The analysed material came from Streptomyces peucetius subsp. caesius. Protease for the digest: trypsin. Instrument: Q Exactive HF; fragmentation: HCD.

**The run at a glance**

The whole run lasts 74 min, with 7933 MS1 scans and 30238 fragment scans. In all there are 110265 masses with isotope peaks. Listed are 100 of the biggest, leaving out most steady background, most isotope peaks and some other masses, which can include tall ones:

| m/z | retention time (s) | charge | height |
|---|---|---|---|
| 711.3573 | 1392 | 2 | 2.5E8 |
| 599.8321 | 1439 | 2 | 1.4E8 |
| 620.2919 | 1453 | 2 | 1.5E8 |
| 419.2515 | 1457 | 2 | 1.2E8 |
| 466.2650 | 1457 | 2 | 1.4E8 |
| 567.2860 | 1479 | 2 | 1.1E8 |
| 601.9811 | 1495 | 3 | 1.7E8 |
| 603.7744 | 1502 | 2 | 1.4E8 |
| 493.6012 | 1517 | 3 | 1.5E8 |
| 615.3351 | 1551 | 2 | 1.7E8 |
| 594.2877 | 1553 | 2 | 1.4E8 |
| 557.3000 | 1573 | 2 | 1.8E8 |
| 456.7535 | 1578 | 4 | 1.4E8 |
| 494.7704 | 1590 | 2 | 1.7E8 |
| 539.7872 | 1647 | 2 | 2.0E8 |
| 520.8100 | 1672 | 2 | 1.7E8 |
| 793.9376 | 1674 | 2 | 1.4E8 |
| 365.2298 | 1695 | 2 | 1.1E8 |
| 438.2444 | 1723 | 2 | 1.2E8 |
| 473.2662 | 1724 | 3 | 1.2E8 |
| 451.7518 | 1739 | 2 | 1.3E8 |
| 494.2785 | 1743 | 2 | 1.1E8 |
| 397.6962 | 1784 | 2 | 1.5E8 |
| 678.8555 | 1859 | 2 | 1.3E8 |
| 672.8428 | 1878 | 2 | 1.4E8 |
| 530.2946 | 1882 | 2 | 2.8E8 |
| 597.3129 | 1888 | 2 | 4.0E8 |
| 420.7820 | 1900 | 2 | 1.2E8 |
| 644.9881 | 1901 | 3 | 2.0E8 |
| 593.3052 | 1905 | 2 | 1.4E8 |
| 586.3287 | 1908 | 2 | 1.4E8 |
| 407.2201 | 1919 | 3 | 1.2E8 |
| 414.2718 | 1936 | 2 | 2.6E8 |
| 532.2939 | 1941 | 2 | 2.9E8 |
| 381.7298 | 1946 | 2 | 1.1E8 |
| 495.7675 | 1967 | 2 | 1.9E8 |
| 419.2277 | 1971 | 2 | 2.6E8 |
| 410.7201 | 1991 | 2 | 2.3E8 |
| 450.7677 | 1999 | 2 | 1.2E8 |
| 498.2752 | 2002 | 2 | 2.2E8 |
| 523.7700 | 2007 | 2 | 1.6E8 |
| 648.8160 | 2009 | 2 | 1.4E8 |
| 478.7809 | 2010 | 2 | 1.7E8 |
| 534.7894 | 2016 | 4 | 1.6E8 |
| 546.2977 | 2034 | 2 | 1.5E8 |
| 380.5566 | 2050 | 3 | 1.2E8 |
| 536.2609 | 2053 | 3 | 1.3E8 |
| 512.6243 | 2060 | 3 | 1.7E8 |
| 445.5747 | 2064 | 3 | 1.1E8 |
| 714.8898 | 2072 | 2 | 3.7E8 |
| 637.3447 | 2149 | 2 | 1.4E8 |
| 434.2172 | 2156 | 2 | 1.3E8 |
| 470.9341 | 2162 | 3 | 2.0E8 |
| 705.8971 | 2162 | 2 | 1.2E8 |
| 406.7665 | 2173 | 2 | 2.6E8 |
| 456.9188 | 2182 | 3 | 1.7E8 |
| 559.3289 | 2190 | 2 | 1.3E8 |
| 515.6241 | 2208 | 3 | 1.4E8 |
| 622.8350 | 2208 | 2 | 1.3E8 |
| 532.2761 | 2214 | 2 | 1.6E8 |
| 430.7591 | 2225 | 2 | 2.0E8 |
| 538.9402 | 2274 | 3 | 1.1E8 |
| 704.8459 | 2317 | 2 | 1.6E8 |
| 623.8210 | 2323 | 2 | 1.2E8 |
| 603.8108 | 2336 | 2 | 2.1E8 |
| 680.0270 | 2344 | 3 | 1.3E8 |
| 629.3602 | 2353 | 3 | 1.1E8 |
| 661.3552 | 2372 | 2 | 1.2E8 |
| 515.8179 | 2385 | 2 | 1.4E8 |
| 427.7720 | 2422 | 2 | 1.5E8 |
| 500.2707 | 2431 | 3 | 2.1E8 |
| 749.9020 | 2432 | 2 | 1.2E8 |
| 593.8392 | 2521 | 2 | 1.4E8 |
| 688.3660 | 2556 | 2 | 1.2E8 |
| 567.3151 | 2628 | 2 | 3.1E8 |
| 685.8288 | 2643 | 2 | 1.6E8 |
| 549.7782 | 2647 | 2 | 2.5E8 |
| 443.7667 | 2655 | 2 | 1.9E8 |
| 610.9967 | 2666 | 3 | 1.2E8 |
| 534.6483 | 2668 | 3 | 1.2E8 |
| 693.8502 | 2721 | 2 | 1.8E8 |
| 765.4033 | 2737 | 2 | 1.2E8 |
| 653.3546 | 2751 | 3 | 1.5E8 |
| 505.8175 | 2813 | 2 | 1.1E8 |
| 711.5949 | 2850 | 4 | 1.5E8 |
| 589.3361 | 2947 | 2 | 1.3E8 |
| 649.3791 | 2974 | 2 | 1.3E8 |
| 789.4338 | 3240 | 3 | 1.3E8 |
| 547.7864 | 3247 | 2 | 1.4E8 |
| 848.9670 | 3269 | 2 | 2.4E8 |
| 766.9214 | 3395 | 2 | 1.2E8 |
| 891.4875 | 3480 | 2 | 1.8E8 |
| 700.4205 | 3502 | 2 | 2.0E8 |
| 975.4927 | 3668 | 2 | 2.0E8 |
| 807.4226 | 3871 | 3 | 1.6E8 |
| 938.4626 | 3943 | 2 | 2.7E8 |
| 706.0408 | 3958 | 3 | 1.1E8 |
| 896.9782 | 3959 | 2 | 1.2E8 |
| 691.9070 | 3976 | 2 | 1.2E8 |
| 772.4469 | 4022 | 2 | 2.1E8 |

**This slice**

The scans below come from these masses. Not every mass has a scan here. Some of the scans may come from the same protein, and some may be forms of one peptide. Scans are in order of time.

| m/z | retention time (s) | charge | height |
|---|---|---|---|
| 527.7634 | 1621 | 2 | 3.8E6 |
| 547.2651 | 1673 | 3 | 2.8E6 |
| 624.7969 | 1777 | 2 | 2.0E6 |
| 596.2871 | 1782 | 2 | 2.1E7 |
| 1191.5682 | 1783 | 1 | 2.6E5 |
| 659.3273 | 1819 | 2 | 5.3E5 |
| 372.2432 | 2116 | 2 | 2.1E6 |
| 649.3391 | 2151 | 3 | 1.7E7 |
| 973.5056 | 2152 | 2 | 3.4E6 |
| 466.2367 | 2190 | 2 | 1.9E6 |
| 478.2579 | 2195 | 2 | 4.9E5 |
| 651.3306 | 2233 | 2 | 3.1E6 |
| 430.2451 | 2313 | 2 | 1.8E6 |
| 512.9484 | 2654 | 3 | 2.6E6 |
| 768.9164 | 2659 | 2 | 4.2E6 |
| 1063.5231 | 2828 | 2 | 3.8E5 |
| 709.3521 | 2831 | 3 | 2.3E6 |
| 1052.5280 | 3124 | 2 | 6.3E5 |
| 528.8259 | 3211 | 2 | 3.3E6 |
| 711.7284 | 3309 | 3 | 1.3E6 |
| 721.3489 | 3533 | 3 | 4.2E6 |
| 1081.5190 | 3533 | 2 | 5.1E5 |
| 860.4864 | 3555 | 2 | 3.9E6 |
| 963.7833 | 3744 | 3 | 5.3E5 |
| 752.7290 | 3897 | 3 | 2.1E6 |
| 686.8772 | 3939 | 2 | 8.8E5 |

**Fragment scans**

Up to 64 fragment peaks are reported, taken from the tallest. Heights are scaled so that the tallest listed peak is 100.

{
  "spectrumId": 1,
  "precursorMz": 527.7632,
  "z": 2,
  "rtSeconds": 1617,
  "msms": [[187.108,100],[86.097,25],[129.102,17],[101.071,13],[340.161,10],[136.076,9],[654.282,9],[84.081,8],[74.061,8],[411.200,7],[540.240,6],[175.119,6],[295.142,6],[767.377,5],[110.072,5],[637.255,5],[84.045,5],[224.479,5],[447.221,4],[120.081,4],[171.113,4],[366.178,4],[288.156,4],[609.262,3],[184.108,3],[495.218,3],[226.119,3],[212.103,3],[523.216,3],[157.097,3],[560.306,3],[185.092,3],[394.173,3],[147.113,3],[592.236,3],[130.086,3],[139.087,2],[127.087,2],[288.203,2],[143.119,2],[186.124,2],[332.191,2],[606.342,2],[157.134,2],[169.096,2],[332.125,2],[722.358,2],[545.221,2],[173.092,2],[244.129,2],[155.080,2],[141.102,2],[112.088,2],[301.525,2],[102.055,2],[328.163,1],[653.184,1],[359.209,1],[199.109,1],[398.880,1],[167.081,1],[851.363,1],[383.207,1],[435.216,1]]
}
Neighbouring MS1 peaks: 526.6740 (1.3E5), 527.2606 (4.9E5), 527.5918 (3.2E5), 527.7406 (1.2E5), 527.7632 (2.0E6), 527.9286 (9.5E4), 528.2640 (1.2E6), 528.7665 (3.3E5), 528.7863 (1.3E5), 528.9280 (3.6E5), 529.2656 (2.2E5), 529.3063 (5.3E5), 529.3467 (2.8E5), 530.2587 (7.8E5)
Peptide: [Carbamidomethyl]-GPQAENITPA
Match confidence: 70%
Lower-ranked matches: another sequence or form (prob. 30%)
From: Cold-shock protein (OGH68_01050, A0ABY6I040), if the peptide is right
Assigned peaks:
74.061  Imm-T
84.045  Imm-E-H2O
86.097  Imm-L/I
101.071  Imm-Q
102.055  Imm-E
169.096  y2-H2O
171.113  TP-CO internal
184.108  a2
187.108  y2
199.109  TP internal
212.103  b2
226.119  PQ internal
288.156  y3
340.161  b3
394.173  b4-NH3
411.200  b4
523.216  b5-NH3
540.240  b5
637.255  b6-NH3
654.282  b6
767.377  b7

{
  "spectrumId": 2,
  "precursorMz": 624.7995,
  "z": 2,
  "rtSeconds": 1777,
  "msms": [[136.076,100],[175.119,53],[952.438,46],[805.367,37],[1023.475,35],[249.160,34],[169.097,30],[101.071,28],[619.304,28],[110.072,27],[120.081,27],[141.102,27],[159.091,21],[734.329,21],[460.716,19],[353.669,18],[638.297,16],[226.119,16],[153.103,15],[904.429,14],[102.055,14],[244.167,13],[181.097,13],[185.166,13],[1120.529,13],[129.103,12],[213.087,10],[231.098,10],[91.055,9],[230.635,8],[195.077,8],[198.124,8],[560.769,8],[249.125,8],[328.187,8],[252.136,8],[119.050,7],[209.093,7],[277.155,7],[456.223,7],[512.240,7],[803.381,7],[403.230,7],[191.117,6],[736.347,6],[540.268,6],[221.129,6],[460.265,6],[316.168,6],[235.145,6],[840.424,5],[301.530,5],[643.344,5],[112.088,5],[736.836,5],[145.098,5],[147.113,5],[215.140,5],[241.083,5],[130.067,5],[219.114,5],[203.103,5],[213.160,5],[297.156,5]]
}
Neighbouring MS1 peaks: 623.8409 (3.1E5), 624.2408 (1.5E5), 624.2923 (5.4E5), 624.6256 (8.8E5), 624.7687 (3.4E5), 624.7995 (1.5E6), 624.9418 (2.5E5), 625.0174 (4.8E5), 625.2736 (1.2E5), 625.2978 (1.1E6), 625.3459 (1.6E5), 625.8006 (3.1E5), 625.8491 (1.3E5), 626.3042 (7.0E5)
Peptide: [Carbamidomethyl]-APAFADSEVER
Match confidence: 75%
Lower-ranked matches: another sequence or form (prob. 25%)
Assigned peaks:
101.071  a1
102.055  Imm-E
112.088  Imm-R-NH3
120.081  Imm-F
175.119  y1
198.124  a2
226.119  b2
297.156  b3
316.168  PAF internal
403.230  y3
512.240  y9++
560.769  y10++
619.304  y5
734.329  y6
805.367  y7
952.438  y8
1023.475  y9
1120.529  y10

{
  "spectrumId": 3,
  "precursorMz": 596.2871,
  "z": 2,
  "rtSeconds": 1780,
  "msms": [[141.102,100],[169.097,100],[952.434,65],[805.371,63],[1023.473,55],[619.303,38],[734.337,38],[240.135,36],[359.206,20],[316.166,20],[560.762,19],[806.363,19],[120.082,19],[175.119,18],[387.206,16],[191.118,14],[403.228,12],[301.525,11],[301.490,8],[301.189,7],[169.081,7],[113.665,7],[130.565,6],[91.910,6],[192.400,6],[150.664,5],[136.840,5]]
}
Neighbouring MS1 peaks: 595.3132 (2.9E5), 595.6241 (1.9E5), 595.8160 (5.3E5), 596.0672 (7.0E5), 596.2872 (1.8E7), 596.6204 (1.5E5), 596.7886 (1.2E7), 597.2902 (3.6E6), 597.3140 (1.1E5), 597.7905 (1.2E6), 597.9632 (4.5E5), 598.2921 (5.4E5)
Peptide: APAFADSEVER
Match confidence: 99%
Assigned peaks:
120.082  Imm-F
141.102  a2
169.097  b2
175.119  y1
240.135  b3
316.166  PAF internal
359.206  a4
387.206  b4
403.228  y3
560.762  y10++
619.303  y5
734.337  y6
805.371  y7
952.434  y8
1023.473  y9

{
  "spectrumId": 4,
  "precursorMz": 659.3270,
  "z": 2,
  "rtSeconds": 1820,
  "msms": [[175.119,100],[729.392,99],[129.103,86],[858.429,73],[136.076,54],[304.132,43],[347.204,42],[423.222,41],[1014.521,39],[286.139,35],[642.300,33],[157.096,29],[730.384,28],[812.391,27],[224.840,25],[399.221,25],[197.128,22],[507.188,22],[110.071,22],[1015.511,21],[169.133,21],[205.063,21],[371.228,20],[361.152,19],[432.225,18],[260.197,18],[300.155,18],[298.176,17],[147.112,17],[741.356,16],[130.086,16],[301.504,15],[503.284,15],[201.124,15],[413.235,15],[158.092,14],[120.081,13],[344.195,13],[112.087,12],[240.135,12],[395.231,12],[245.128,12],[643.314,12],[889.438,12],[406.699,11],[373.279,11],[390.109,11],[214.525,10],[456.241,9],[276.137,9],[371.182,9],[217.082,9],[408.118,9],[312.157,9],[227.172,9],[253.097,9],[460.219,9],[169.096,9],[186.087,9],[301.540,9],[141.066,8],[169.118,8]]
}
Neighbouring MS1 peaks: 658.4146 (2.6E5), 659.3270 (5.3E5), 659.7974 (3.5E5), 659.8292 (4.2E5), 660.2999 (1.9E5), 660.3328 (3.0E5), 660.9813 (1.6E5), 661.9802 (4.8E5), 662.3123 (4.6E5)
Peptide: GVM[Oxidation]GVEPENTLR
Match confidence: 99%
From: Glycerophosphodiester phosphodiesterase family protein (OGH68_04275, A0ABY6I1K6)
Assigned peaks:
112.087  Imm-R-NH3
129.103  a2
157.096  b2
158.092  y1-NH3
175.119  y1
240.135  b3-CH4SO
276.137  a3
286.139  GVE internal
304.132  b3
361.152  b4
432.225  a5
460.219  b5
503.284  y4
729.392  y6
858.429  y7
1014.521  y9

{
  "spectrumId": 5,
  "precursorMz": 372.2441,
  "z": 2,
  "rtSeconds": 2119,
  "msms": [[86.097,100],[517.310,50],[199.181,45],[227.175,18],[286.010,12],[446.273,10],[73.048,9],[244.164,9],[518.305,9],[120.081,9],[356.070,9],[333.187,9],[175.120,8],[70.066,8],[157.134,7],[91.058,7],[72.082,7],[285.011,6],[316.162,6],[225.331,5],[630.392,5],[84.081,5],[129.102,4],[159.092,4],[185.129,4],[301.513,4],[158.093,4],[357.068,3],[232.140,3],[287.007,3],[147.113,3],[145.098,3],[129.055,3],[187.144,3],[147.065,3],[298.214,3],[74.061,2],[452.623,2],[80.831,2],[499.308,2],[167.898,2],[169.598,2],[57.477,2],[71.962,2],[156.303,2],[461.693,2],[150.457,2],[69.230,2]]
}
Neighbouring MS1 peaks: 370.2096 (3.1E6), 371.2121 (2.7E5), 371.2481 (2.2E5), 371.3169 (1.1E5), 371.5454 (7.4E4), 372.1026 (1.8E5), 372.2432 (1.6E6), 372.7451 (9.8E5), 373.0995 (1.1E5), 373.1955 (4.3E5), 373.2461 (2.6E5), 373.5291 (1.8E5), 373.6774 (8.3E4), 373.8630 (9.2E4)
Peptide: LLALTGR
Match confidence: 99%
From: TIGR03086 family metal-binding protein (OGH68_20955, A0ABY6IAG4)
Assigned peaks:
74.061  Imm-T
86.097  Imm-L/I
157.134  LA-CO internal
158.093  y1-NH3
175.120  y1
185.129  LA internal
199.181  a2
227.175  b2
232.140  y2
298.214  b3
316.162  y3-NH3
333.187  y3
446.273  y4
499.308  y5-H2O
517.310  y5
630.392  y6

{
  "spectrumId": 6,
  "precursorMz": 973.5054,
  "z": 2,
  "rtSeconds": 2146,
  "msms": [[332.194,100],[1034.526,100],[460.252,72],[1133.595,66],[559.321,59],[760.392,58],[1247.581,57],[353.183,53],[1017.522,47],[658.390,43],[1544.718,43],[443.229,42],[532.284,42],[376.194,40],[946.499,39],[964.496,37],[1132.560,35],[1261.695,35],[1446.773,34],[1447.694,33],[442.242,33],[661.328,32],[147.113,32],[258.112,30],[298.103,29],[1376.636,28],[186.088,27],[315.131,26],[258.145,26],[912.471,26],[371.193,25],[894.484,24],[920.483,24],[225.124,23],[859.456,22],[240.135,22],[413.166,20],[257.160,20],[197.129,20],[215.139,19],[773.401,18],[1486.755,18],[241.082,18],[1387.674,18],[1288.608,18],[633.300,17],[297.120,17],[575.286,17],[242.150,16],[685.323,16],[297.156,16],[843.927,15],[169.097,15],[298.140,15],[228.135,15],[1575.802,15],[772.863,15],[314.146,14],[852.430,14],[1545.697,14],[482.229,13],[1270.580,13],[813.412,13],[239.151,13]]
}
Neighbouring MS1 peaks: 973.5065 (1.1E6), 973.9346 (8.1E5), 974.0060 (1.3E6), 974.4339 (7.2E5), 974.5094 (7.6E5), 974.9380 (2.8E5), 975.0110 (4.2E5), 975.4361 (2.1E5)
Peptide: ELQEGQKVNFDVVQGQK
Match confidence: 99%
From: Cold-shock protein (OGH68_01050, A0ABY6I040)
Assigned peaks:
147.113  y1
186.088  GQ internal
215.139  a2
225.124  b2-H2O
228.135  VQ internal
242.150  LQ internal
257.160  y2-H2O
258.145  y2-NH3
297.120  QEG-H2O internal
314.146  QGQ internal
315.131  QEG internal
332.194  y3
353.183  b3-H2O
371.193  b3
442.242  y4-H2O
443.229  y4-NH3
460.252  y4
482.229  b4-H2O
559.321  y5
658.390  y6
685.323  b6
813.412  b7
843.927  y15-NH3++
852.430  y15++
912.471  b8
920.483  y8
964.496  parent-H2O++
1034.526  y9
1133.595  y10
1261.695  y11
1288.608  b11
1387.674  b12
1446.773  y13
1486.755  b13
1575.802  y14

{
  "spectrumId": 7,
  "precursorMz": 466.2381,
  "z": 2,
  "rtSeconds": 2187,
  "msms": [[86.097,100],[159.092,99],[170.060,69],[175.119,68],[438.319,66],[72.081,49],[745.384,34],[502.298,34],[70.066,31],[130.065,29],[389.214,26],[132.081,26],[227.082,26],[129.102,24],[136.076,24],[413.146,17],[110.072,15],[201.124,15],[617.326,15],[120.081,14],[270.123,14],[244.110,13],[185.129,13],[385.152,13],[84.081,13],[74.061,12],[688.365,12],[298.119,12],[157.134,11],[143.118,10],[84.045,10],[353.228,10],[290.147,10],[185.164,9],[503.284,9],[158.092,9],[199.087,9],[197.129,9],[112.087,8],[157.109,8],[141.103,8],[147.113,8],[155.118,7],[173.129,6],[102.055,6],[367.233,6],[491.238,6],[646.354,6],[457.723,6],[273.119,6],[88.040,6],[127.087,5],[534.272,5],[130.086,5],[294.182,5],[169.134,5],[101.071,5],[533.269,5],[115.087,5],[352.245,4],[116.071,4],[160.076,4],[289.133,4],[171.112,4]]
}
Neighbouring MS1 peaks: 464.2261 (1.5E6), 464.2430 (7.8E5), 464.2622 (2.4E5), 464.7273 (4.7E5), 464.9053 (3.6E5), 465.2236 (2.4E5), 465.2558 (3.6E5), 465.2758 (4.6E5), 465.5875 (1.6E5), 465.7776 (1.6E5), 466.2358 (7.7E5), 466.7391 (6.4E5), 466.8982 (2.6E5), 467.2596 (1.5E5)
Peptide: WGADIVDR
Match confidence: 99%
From: Glycerophosphodiester phosphodiesterase family protein (OGH68_04275, A0ABY6I1K6)
Assigned peaks:
72.081  Imm-V
86.097  Imm-L/I
88.040  Imm-D
112.087  Imm-R-NH3
157.109  y1-H2O
158.092  y1-NH3
159.092  Imm-W
175.119  y1
244.110  b2
273.119  y2-NH3
290.147  y2
389.214  y3
457.723  parent-NH3++
502.298  y4
617.326  y5
688.365  y6
745.384  y7

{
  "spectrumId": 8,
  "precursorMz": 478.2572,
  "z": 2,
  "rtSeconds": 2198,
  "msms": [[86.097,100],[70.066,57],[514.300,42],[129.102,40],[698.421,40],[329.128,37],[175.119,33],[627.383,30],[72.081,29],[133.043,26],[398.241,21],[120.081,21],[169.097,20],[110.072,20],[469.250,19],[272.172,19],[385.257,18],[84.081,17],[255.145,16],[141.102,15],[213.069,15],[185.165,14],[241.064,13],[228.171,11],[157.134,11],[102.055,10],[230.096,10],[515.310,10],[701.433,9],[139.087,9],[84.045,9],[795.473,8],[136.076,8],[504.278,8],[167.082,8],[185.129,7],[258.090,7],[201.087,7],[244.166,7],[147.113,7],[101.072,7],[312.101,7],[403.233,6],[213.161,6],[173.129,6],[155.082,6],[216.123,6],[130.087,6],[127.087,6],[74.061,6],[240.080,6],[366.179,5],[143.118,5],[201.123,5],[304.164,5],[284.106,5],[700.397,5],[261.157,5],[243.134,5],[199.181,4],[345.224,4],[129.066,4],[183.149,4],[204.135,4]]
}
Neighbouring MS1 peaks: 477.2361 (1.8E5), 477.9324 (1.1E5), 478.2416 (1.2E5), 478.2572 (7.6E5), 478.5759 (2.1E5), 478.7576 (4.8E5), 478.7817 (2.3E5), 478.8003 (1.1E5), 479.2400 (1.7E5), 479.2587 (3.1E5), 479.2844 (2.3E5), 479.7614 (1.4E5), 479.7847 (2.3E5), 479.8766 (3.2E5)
Peptide: C[Carbamidomethyl]PAIEIPR
Match confidence: 99%
From: CoA-binding protein (OGH68_04990, A0ABY6I1M4)
Assigned peaks:
70.066  Imm-P
84.045  Imm-E-H2O
86.097  Imm-L/I
102.055  Imm-E
133.043  a1
141.102  PA-CO internal
157.134  AI-CO internal
169.097  PA internal
175.119  y1
185.129  AI internal
230.096  a2
240.080  b2-H2O
243.134  IE internal
255.145  y2-NH3
258.090  b2
272.172  y2
329.128  b3
385.257  y3
398.241  y7++
469.250  parent-H2O++
514.300  y4
627.383  y5
698.421  y6
795.473  y7

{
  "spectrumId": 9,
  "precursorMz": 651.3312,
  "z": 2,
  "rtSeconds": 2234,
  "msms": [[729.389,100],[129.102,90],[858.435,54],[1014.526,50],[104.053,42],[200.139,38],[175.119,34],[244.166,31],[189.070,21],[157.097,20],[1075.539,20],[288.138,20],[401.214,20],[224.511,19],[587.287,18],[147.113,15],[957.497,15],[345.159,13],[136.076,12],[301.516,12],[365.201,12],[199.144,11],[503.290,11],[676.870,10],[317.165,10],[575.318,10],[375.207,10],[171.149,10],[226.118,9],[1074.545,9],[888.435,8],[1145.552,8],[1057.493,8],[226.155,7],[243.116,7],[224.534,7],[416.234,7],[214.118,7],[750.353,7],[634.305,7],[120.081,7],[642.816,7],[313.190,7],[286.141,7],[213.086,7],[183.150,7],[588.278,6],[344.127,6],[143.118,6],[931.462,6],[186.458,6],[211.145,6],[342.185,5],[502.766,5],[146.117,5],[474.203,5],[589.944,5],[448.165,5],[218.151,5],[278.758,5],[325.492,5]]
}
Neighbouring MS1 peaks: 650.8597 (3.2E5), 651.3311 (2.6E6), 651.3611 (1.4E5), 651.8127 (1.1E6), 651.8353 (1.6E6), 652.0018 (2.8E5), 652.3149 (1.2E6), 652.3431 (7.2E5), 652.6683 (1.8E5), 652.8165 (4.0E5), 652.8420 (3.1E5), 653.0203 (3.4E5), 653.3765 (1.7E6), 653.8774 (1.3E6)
Relative to scan 4, this peptide measures about 15.99 Da lighter. Shared peaks include that scan's b2, y1, y4, y6, y7 and y9. Shifted by that mass: scan 4's b3 to 288.138, b4 to 345.159.
Peptide: GVMGVEPENTLR
Match confidence: 99%
From: Glycerophosphodiester phosphodiesterase family protein (OGH68_04275, A0ABY6I1K6)
Assigned peaks:
104.053  Imm-M
129.102  a2
157.097  b2
175.119  y1
189.070  MG internal
286.141  GVE internal
288.138  b3
317.165  a4
345.159  b4
365.201  y6++
503.290  y4
642.816  parent-NH3++
729.389  y6
858.435  y7
957.497  y8
1014.526  y9
1145.552  y10

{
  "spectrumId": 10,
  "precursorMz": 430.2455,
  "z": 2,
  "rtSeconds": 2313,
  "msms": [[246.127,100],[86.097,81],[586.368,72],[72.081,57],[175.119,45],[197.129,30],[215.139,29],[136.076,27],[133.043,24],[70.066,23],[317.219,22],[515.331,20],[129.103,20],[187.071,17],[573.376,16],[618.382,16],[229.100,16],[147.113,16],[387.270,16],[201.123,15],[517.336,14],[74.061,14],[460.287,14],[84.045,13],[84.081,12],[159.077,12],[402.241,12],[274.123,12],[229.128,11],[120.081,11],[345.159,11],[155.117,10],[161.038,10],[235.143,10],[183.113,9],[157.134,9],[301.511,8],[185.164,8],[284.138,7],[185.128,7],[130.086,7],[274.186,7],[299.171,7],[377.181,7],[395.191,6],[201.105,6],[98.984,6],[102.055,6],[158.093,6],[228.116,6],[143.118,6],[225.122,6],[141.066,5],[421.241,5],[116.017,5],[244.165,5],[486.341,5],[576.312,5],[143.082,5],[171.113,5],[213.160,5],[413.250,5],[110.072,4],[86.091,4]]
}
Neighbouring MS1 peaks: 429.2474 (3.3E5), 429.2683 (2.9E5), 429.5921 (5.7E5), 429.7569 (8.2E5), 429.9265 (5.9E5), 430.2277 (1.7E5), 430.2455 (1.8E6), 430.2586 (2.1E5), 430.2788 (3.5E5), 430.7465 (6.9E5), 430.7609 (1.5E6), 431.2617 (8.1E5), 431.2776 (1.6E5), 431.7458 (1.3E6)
Peptide: C[Carbamidomethyl]LALNIR
Match confidence: 98%
From: Glycerophosphodiester phosphodiesterase family protein (OGH68_04275, A0ABY6I1K6)
Assigned peaks:
86.097  Imm-L/I
133.043  a1
158.093  y1-NH3
175.119  y1
246.127  a2
274.123  b2
299.171  ALN internal
345.159  b3
421.241  parent-H2O++
515.331  y4
586.368  y5

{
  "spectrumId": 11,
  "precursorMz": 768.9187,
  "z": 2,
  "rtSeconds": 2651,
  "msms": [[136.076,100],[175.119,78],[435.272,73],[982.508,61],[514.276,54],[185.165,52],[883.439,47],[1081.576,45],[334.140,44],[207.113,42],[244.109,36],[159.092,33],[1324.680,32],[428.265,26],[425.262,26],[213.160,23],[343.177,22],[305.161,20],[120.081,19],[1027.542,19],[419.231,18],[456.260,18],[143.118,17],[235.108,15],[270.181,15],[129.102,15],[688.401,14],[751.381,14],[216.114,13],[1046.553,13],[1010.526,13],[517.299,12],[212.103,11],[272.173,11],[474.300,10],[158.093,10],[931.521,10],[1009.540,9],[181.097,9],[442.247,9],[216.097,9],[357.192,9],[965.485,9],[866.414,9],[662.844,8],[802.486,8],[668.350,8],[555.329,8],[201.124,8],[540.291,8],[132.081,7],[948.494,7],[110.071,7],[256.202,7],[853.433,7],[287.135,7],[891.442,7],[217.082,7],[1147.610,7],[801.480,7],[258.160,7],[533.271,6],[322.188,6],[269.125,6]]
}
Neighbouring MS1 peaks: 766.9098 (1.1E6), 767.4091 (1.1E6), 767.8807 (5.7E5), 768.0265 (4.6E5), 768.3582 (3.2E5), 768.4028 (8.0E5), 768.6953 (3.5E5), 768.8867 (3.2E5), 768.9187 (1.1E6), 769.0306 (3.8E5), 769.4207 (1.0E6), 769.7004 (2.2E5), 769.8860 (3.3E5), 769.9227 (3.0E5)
Peptide: VIGWVVNTQDHLR
Match confidence: 99%
From: Glycerophosphodiester phosphodiesterase family protein (OGH68_04275, A0ABY6I1K6)
Assigned peaks:
110.071  Imm-H
158.093  y1-NH3
159.092  Imm-W
175.119  y1
185.165  a2
213.160  b2
270.181  b3
343.177  GWV internal
357.192  IGW internal
425.262  y3
428.265  a4
442.247  GWVV internal
456.260  b4
540.291  y4
555.329  b5
662.844  y11++
668.350  y5
751.381  y6-H2O
866.414  y7-NH3
883.439  y7
965.485  y8-NH3
982.508  y8
1081.576  y9
1324.680  y11

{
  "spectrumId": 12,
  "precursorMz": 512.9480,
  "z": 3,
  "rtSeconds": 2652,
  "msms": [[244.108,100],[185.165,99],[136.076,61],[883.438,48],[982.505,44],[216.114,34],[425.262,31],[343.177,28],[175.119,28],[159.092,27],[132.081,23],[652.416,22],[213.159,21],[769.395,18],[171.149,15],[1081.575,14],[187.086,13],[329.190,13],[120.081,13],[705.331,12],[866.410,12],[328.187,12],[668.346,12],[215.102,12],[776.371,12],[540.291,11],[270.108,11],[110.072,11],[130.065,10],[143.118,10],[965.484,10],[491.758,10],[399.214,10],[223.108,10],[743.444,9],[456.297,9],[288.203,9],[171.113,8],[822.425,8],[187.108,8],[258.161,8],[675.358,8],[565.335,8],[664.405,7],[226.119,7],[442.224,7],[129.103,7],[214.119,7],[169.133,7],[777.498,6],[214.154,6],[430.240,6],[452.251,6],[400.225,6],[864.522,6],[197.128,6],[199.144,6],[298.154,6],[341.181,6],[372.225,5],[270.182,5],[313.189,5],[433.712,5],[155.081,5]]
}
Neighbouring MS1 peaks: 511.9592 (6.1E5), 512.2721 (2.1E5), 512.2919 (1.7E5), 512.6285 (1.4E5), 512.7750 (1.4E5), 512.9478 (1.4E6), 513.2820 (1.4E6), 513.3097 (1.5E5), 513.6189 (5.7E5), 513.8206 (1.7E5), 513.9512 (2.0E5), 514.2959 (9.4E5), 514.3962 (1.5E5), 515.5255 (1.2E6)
Same neutral mass as scan 11, in a different charge state and at about the same time. The peaks in common include scan 11's b3, y1, y3, y4, y5, y7, y8 and y9.
Peptide: VIGWVVNTQDHLR
Match confidence: 99%
From: Glycerophosphodiester phosphodiesterase family protein (OGH68_04275, A0ABY6I1K6)
Assigned peaks:
110.072  Imm-H
143.118  IG-CO internal
159.092  Imm-W
171.113  IG internal
171.149  VV-CO internal
175.119  y1
185.165  a2
199.144  VV internal
213.159  b2
214.119  VN internal
216.114  GW-CO internal
244.108  GW internal
270.182  b3
288.203  y2
313.189  VVN internal
343.177  GWV internal
425.262  y3
433.712  y7-NH3++
442.224  y7++
491.758  y8++
540.291  y4
668.346  y5
769.395  y6
866.410  y7-NH3
883.438  y7
965.484  y8-NH3
982.505  y8
1081.575  y9

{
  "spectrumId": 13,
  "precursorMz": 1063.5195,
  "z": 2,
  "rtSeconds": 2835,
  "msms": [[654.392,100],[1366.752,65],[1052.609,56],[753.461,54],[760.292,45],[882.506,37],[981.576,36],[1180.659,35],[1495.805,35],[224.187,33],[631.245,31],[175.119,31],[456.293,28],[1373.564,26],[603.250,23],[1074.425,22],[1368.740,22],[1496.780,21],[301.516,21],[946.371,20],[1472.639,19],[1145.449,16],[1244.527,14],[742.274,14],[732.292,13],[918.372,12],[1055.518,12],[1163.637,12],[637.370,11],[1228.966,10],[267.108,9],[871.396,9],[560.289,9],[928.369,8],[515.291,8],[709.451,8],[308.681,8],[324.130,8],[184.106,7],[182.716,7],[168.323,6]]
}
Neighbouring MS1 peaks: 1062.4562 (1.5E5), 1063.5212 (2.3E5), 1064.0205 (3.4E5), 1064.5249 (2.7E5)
Peptide: YGDTGHEWQAVEVPTPIAR
Match confidence: 99%
Assigned peaks:
175.119  y1
267.108  HE internal
324.130  GHE internal
456.293  y4
603.250  a6
631.245  b6
637.370  y6-NH3
654.392  y6
732.292  a7
742.274  b7-H2O
753.461  y7
760.292  b7
882.506  y8
918.372  a8
928.369  b8-H2O
946.371  b8
981.576  y9
1052.609  y10
1074.425  b9
1145.449  b10
1163.637  y11-NH3
1180.659  y11
1244.527  b11
1366.752  y12
1373.564  b12
1472.639  b13
1495.805  y13

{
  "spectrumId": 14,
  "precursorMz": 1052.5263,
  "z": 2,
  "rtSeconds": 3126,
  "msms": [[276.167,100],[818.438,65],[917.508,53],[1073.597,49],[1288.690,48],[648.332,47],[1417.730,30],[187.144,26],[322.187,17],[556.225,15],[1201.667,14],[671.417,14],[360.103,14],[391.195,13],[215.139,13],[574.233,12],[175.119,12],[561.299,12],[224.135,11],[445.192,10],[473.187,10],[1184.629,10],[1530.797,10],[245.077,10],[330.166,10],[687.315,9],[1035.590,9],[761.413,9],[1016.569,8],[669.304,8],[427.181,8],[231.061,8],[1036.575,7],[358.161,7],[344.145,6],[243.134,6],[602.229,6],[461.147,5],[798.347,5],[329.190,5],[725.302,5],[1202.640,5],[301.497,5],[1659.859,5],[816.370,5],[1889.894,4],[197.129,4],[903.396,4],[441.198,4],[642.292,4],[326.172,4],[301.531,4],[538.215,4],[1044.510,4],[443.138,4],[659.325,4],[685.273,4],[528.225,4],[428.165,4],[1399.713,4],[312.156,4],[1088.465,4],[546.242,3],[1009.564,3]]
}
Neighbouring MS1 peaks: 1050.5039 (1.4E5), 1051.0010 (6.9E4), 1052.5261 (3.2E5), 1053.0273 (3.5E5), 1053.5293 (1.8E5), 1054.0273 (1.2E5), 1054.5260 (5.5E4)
Peptide: TLDDELESQGVVGISGIDTR
Match confidence: 99%
Assigned peaks:
175.119  y1
187.144  a2
197.129  b2-H2O
215.139  b2
231.061  DD internal
243.134  EL internal
245.077  DE internal
276.167  y2
312.156  b3-H2O
330.166  b3
344.145  LDD internal
358.161  DEL internal
360.103  DDE internal
391.195  y3
427.181  b4-H2O
445.192  b4
473.187  LDDE internal
546.242  a5
556.225  b5-H2O
561.299  y5
574.233  b5
648.332  y6
659.325  a6
669.304  b6-H2O
687.315  b6
761.413  y7
798.347  b7-H2O
816.370  b7
818.438  y8
903.396  b8
917.508  y9
1016.569  y10
1073.597  y11
1088.465  b10
1184.629  y12-NH3
1201.667  y12
1288.690  y13
1399.713  y14-H2O
1417.730  y14
1530.797  y15
1659.859  y16
1889.894  y18

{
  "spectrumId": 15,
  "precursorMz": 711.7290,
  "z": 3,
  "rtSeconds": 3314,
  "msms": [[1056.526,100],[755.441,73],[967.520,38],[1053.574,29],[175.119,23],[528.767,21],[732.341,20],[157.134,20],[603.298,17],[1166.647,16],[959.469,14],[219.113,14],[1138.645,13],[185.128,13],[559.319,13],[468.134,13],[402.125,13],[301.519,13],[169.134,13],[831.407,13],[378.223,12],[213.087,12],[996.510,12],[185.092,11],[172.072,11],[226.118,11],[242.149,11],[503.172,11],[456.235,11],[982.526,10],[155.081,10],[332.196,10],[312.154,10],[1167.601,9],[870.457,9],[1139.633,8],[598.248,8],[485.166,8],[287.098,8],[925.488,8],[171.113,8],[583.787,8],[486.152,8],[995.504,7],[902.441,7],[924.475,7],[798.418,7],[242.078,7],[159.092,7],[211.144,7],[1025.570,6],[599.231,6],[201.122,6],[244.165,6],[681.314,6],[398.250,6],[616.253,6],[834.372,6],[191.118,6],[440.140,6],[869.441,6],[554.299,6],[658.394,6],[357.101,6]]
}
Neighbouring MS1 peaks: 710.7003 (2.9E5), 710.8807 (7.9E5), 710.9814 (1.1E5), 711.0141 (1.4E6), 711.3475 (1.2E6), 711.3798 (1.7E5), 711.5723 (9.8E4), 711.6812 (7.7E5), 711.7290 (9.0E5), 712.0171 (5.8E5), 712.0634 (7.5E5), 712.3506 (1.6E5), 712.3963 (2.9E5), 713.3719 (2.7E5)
Peptide: AIAADVRDVAALPDPVGEVVR
Match confidence: 90%
Assigned peaks:
157.134  a2
175.119  y1
185.128  b2
242.149  VAA internal
312.154  DPV internal
378.223  y7++
559.319  y5
658.394  y6
755.441  y7
870.457  y8
967.520  y9
982.526  b10
1025.570  a11
1053.574  b11
1166.647  b12

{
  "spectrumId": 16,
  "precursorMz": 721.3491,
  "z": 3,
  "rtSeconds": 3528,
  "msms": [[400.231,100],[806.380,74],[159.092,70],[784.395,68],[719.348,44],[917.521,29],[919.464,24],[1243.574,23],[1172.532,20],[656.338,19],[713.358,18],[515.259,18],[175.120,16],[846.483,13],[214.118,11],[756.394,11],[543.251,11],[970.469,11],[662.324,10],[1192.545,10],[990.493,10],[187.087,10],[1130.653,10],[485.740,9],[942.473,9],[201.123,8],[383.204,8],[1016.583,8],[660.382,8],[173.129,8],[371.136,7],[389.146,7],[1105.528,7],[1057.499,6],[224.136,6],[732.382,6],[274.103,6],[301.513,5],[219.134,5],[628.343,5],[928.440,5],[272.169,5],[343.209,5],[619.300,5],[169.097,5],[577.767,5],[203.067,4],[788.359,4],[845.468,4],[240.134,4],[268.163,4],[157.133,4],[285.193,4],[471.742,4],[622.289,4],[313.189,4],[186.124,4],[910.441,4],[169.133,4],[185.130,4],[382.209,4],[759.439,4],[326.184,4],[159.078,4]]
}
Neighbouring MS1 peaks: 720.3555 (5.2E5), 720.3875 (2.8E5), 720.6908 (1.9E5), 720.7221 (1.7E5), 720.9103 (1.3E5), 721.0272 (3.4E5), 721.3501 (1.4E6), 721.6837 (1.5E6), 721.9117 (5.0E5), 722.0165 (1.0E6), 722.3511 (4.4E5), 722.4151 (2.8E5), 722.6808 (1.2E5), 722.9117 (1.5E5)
Peptide: DREAALGAWSDALSGFDGPAR
Match confidence: 99%
Assigned peaks:
157.133  AL-CO internal
159.092  Imm-W
169.097  PA internal
173.129  LS-CO internal
175.120  y1
185.130  AL internal
201.123  LS internal
203.067  SD internal
274.103  SDA internal
313.189  AALG internal
326.184  y3-NH3
343.209  y3
371.136  WSD-H2O internal
383.204  y4-NH3
389.146  WSD internal
400.231  y4
485.740  b9++
515.259  y5
543.251  b5
577.767  b11-H2O++
622.289  b12++
628.343  a6
656.338  b6
662.324  y6
713.358  b7
719.348  y7
784.395  b8
806.380  y8
919.464  y9
942.473  a9
970.469  b9
990.493  y10
1057.499  b10
1105.528  y11
1172.532  b11
1243.574  b12

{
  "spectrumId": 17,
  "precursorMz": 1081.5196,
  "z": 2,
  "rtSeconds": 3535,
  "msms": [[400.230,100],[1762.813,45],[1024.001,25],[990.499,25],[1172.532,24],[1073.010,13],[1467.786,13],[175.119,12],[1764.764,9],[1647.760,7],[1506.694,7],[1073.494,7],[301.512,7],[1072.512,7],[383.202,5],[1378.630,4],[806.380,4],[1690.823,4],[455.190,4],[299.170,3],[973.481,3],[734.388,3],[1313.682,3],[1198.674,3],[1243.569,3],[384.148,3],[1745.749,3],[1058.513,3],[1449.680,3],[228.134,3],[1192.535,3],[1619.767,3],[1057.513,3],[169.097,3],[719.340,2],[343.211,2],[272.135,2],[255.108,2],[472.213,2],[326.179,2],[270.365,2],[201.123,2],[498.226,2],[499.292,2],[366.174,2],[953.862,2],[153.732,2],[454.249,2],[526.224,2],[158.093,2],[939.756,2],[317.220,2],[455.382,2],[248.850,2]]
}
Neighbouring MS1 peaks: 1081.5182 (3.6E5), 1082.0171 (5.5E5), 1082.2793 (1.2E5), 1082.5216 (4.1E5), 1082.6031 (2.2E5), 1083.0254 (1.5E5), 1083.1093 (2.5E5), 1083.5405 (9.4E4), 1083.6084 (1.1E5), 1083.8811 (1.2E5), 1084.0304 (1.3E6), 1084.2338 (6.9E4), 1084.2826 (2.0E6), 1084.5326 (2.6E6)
The same neutral mass as scan 16, in a different charge state and at about the same time. Recurring here: scan 16's b11, b12, y1, y3, y4, y7, y8 and y10.
Peptide: DREAALGAWSDALSGFDGPAR
Match confidence: 99%
Assigned peaks:
158.093  y1-NH3
169.097  PA internal
175.119  y1
201.123  LS internal
255.108  b2-NH3
272.135  b2
326.179  y3-NH3
343.211  y3
383.202  y4-NH3
384.148  b3-NH3
400.230  y4
455.190  b4-NH3
472.213  b4
498.226  y5-NH3
526.224  b5-NH3
719.340  y7
806.380  y8
973.481  y10-NH3
990.499  y10
1024.001  y20++
1057.513  b10
1058.513  b10 isotope
1072.512  parent-H2O++
1073.010  parent-NH3++
1172.532  b11
1243.569  b12
1378.630  y13
1449.680  y14
1506.694  y15
1619.767  y16
1647.760  b16
1690.823  y17
1745.749  b17-NH3
1762.813  b17

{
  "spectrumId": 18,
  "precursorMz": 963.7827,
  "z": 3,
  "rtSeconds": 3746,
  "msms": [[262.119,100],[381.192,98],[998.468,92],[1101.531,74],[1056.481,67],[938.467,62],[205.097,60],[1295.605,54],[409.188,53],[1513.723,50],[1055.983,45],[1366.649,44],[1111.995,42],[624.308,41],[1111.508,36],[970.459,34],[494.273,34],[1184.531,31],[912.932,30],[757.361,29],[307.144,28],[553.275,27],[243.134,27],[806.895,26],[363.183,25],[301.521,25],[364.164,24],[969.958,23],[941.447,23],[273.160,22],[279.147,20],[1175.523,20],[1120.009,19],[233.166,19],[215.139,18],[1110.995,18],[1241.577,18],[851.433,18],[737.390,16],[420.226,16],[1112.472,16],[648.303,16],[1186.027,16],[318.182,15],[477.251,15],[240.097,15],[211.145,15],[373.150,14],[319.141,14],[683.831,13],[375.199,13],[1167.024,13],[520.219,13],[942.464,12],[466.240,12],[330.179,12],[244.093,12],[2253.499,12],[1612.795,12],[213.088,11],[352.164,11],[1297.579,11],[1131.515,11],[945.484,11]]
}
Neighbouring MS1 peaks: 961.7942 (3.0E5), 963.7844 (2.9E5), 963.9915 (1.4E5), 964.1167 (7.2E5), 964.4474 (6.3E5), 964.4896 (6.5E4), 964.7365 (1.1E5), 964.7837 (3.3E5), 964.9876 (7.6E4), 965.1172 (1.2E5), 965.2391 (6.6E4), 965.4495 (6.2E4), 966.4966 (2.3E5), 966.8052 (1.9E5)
Peptide: GFGFIEQDGGGPDVFAH[Carbamidomethyl]YSNIASSGFR
Match confidence: 90%
From: Cold-shock protein (OGH68_01050, A0ABY6I040)
Assigned peaks:
205.097  b2
213.088  PD internal
215.139  IE-CO internal
243.134  IE internal
244.093  QD internal
262.119  b3
318.182  GFI internal
352.164  FGF internal
381.192  a4
409.188  b4
466.240  y4
553.275  y5
624.308  y6
648.303  y11++
683.831  y12++
737.390  y7
757.361  y13++
806.895  y14++
851.433  y8
912.932  y16++
938.467  y9
941.447  y17++
969.958  y18++
970.459  y18++ isotope
998.468  y19++
1055.983  y20++
1056.481  y20++ isotope
1101.531  y10
1110.995  y21-H2O++
1111.508  y21-NH3++
1120.009  y21++
1175.523  y22-H2O++
1184.531  y22++
1295.605  y11
1366.649  y12
1513.723  y13
1612.795  y14

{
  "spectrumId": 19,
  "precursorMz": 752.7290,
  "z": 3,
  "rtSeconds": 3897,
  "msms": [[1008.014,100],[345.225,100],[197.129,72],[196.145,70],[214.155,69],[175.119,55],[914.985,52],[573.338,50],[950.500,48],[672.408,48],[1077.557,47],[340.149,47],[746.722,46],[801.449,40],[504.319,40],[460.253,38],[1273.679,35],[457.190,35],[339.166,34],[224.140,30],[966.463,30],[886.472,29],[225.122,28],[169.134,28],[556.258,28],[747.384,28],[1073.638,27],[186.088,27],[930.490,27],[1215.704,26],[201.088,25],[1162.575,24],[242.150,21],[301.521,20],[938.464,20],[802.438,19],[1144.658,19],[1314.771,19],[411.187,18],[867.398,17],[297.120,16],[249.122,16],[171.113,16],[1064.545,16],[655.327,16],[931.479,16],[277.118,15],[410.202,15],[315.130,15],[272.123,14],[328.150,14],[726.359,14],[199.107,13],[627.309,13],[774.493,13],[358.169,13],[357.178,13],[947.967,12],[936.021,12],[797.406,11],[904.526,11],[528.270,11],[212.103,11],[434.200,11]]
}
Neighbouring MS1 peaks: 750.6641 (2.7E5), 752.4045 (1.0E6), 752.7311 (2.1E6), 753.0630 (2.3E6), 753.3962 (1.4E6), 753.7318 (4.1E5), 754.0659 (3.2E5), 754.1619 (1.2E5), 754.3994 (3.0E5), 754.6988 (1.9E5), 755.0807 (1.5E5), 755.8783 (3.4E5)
Peptide: QLDAGGGERVPVFEEVLDAVR
Match confidence: 99%
From: Glycerophosphodiester phosphodiesterase family protein (OGH68_04275, A0ABY6I1K6)
Assigned peaks:
169.134  VP-CO internal
171.113  AV internal
175.119  y1
186.088  AGG internal
197.129  VP internal
214.155  a2
224.140  b2-H2O
225.122  b2-NH3
242.150  b2
249.122  FE-CO internal
277.118  FE internal
339.166  b3-H2O
340.149  b3-NH3
345.225  y3
357.178  b3
410.202  b4-H2O
411.187  b4-NH3
434.200  b9-NH3++
460.253  y4
573.338  y5
655.327  b13-NH3++
672.408  y6
746.722  parent-H2O+++
801.449  y7
867.398  b9-NH3
886.472  y16++
914.985  y17++
930.490  y8
947.967  b18-NH3++
950.500  y18++
966.463  b10-NH3
1008.014  y19++
1077.557  y9
1162.575  b12-NH3
1273.679  y11

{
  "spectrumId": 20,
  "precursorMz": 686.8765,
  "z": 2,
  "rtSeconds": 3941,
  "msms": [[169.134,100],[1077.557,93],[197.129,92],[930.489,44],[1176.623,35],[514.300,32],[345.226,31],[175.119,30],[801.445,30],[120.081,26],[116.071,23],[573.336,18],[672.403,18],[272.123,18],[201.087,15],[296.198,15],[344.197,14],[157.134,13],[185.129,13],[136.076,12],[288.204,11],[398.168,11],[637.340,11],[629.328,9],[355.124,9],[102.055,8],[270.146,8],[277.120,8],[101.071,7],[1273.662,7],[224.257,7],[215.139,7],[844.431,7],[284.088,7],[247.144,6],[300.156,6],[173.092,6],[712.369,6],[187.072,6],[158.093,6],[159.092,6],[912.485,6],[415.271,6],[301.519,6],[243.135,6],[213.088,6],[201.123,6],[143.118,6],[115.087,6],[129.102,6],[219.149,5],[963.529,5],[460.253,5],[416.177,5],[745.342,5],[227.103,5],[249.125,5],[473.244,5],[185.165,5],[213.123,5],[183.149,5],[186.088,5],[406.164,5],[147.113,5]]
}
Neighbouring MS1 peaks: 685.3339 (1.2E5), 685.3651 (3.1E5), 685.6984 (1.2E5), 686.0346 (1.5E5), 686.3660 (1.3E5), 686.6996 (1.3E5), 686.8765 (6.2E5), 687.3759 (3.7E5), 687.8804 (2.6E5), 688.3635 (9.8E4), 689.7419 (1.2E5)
Compared with scan 19, the neutral mass is about 883.43 Da lighter. Recurring here: scan 19's y1, y3, y4, y5, y6, y7, y8 and y9.
Peptide: VPVFEEVLDAVR
Match confidence: 99%
From: Glycerophosphodiester phosphodiesterase family protein (OGH68_04275, A0ABY6I1K6)
Assigned peaks:
102.055  Imm-E
120.081  Imm-F
158.093  y1-NH3
169.134  a2
175.119  y1
187.072  DA internal
197.129  b2
219.149  VF-CO internal
247.144  VF internal
249.125  FE-CO internal
277.120  FE internal
296.198  b3
300.156  LDA internal
344.197  PVF internal
345.226  y3
460.253  y4
573.336  y5
637.340  y11++
672.403  y6
801.445  y7
912.485  y8-H2O
930.489  y8
1077.557  y9
1176.623  y10

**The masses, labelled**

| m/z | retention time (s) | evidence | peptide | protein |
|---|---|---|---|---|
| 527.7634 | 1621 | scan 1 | [Carbamidomethyl]-GPQAENITPA (uncertain) | Cold-shock protein (A0ABY6I040), if the peptide is right |
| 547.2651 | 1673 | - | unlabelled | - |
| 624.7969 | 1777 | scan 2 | [Carbamidomethyl]-APAFADSEVER (uncertain) | - |
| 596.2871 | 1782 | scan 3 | APAFADSEVER | - |
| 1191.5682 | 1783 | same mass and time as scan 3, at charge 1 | APAFADSEVER | - |
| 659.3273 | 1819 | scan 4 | GVM[Oxidation]GVEPENTLR | Glycerophosphodiester phosphodiesterase family protein (A0ABY6I1K6) |
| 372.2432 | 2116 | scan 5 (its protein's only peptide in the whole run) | LLALTGR | TIGR03086 family metal-binding protein (A0ABY6IAG4) (rests on one peptide) |
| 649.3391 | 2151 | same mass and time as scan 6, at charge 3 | ELQEGQKVNFDVVQGQK | Cold-shock protein (A0ABY6I040) |
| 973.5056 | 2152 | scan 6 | ELQEGQKVNFDVVQGQK | Cold-shock protein (A0ABY6I040) |
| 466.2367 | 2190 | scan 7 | WGADIVDR | Glycerophosphodiester phosphodiesterase family protein (A0ABY6I1K6) |
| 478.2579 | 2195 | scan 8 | C[Carbamidomethyl]PAIEIPR | CoA-binding protein (A0ABY6I1M4) |
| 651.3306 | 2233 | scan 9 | GVMGVEPENTLR | Glycerophosphodiester phosphodiesterase family protein (A0ABY6I1K6) |
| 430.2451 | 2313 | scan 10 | C[Carbamidomethyl]LALNIR | Glycerophosphodiester phosphodiesterase family protein (A0ABY6I1K6) |
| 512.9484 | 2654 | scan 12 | VIGWVVNTQDHLR | Glycerophosphodiester phosphodiesterase family protein (A0ABY6I1K6) |
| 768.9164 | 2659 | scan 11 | VIGWVVNTQDHLR | Glycerophosphodiester phosphodiesterase family protein (A0ABY6I1K6) |
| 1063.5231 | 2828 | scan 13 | YGDTGHEWQAVEVPTPIAR | - |
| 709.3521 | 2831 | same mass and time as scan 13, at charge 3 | YGDTGHEWQAVEVPTPIAR | - |
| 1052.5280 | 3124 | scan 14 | TLDDELESQGVVGISGIDTR | - |
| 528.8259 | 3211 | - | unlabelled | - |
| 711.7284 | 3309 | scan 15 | AIAADVRDVAALPDPVGEVVR | - |
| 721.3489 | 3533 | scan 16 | DREAALGAWSDALSGFDGPAR | - |
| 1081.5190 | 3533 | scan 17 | DREAALGAWSDALSGFDGPAR | - |
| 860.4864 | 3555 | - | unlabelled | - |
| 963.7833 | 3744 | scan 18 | GFGFIEQDGGGPDVFAH[Carbamidomethyl]YSNIASSGFR | Cold-shock protein (A0ABY6I040) |
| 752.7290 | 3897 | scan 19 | QLDAGGGERVPVFEEVLDAVR | Glycerophosphodiester phosphodiesterase family protein (A0ABY6I1K6) |
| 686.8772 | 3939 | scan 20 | VPVFEEVLDAVR | Glycerophosphodiester phosphodiesterase family protein (A0ABY6I1K6) |

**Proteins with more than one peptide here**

- Scans 4, 7, 9, 10, 11, 12, 19 and 20: 6 peptides of Glycerophosphodiester phosphodiesterase family protein (OGH68_04275, A0ABY6I1K6). These scans cover residues 10-21, 74-94, 152-159, 167-173 and 190-202 of its 227 residues.
- Scans 6 and 18: 2 peptides of Cold-shock protein (OGH68_01050, A0ABY6I040). These scans cover residues 14-57 of its 67 residues. Scan 1 may belong here too.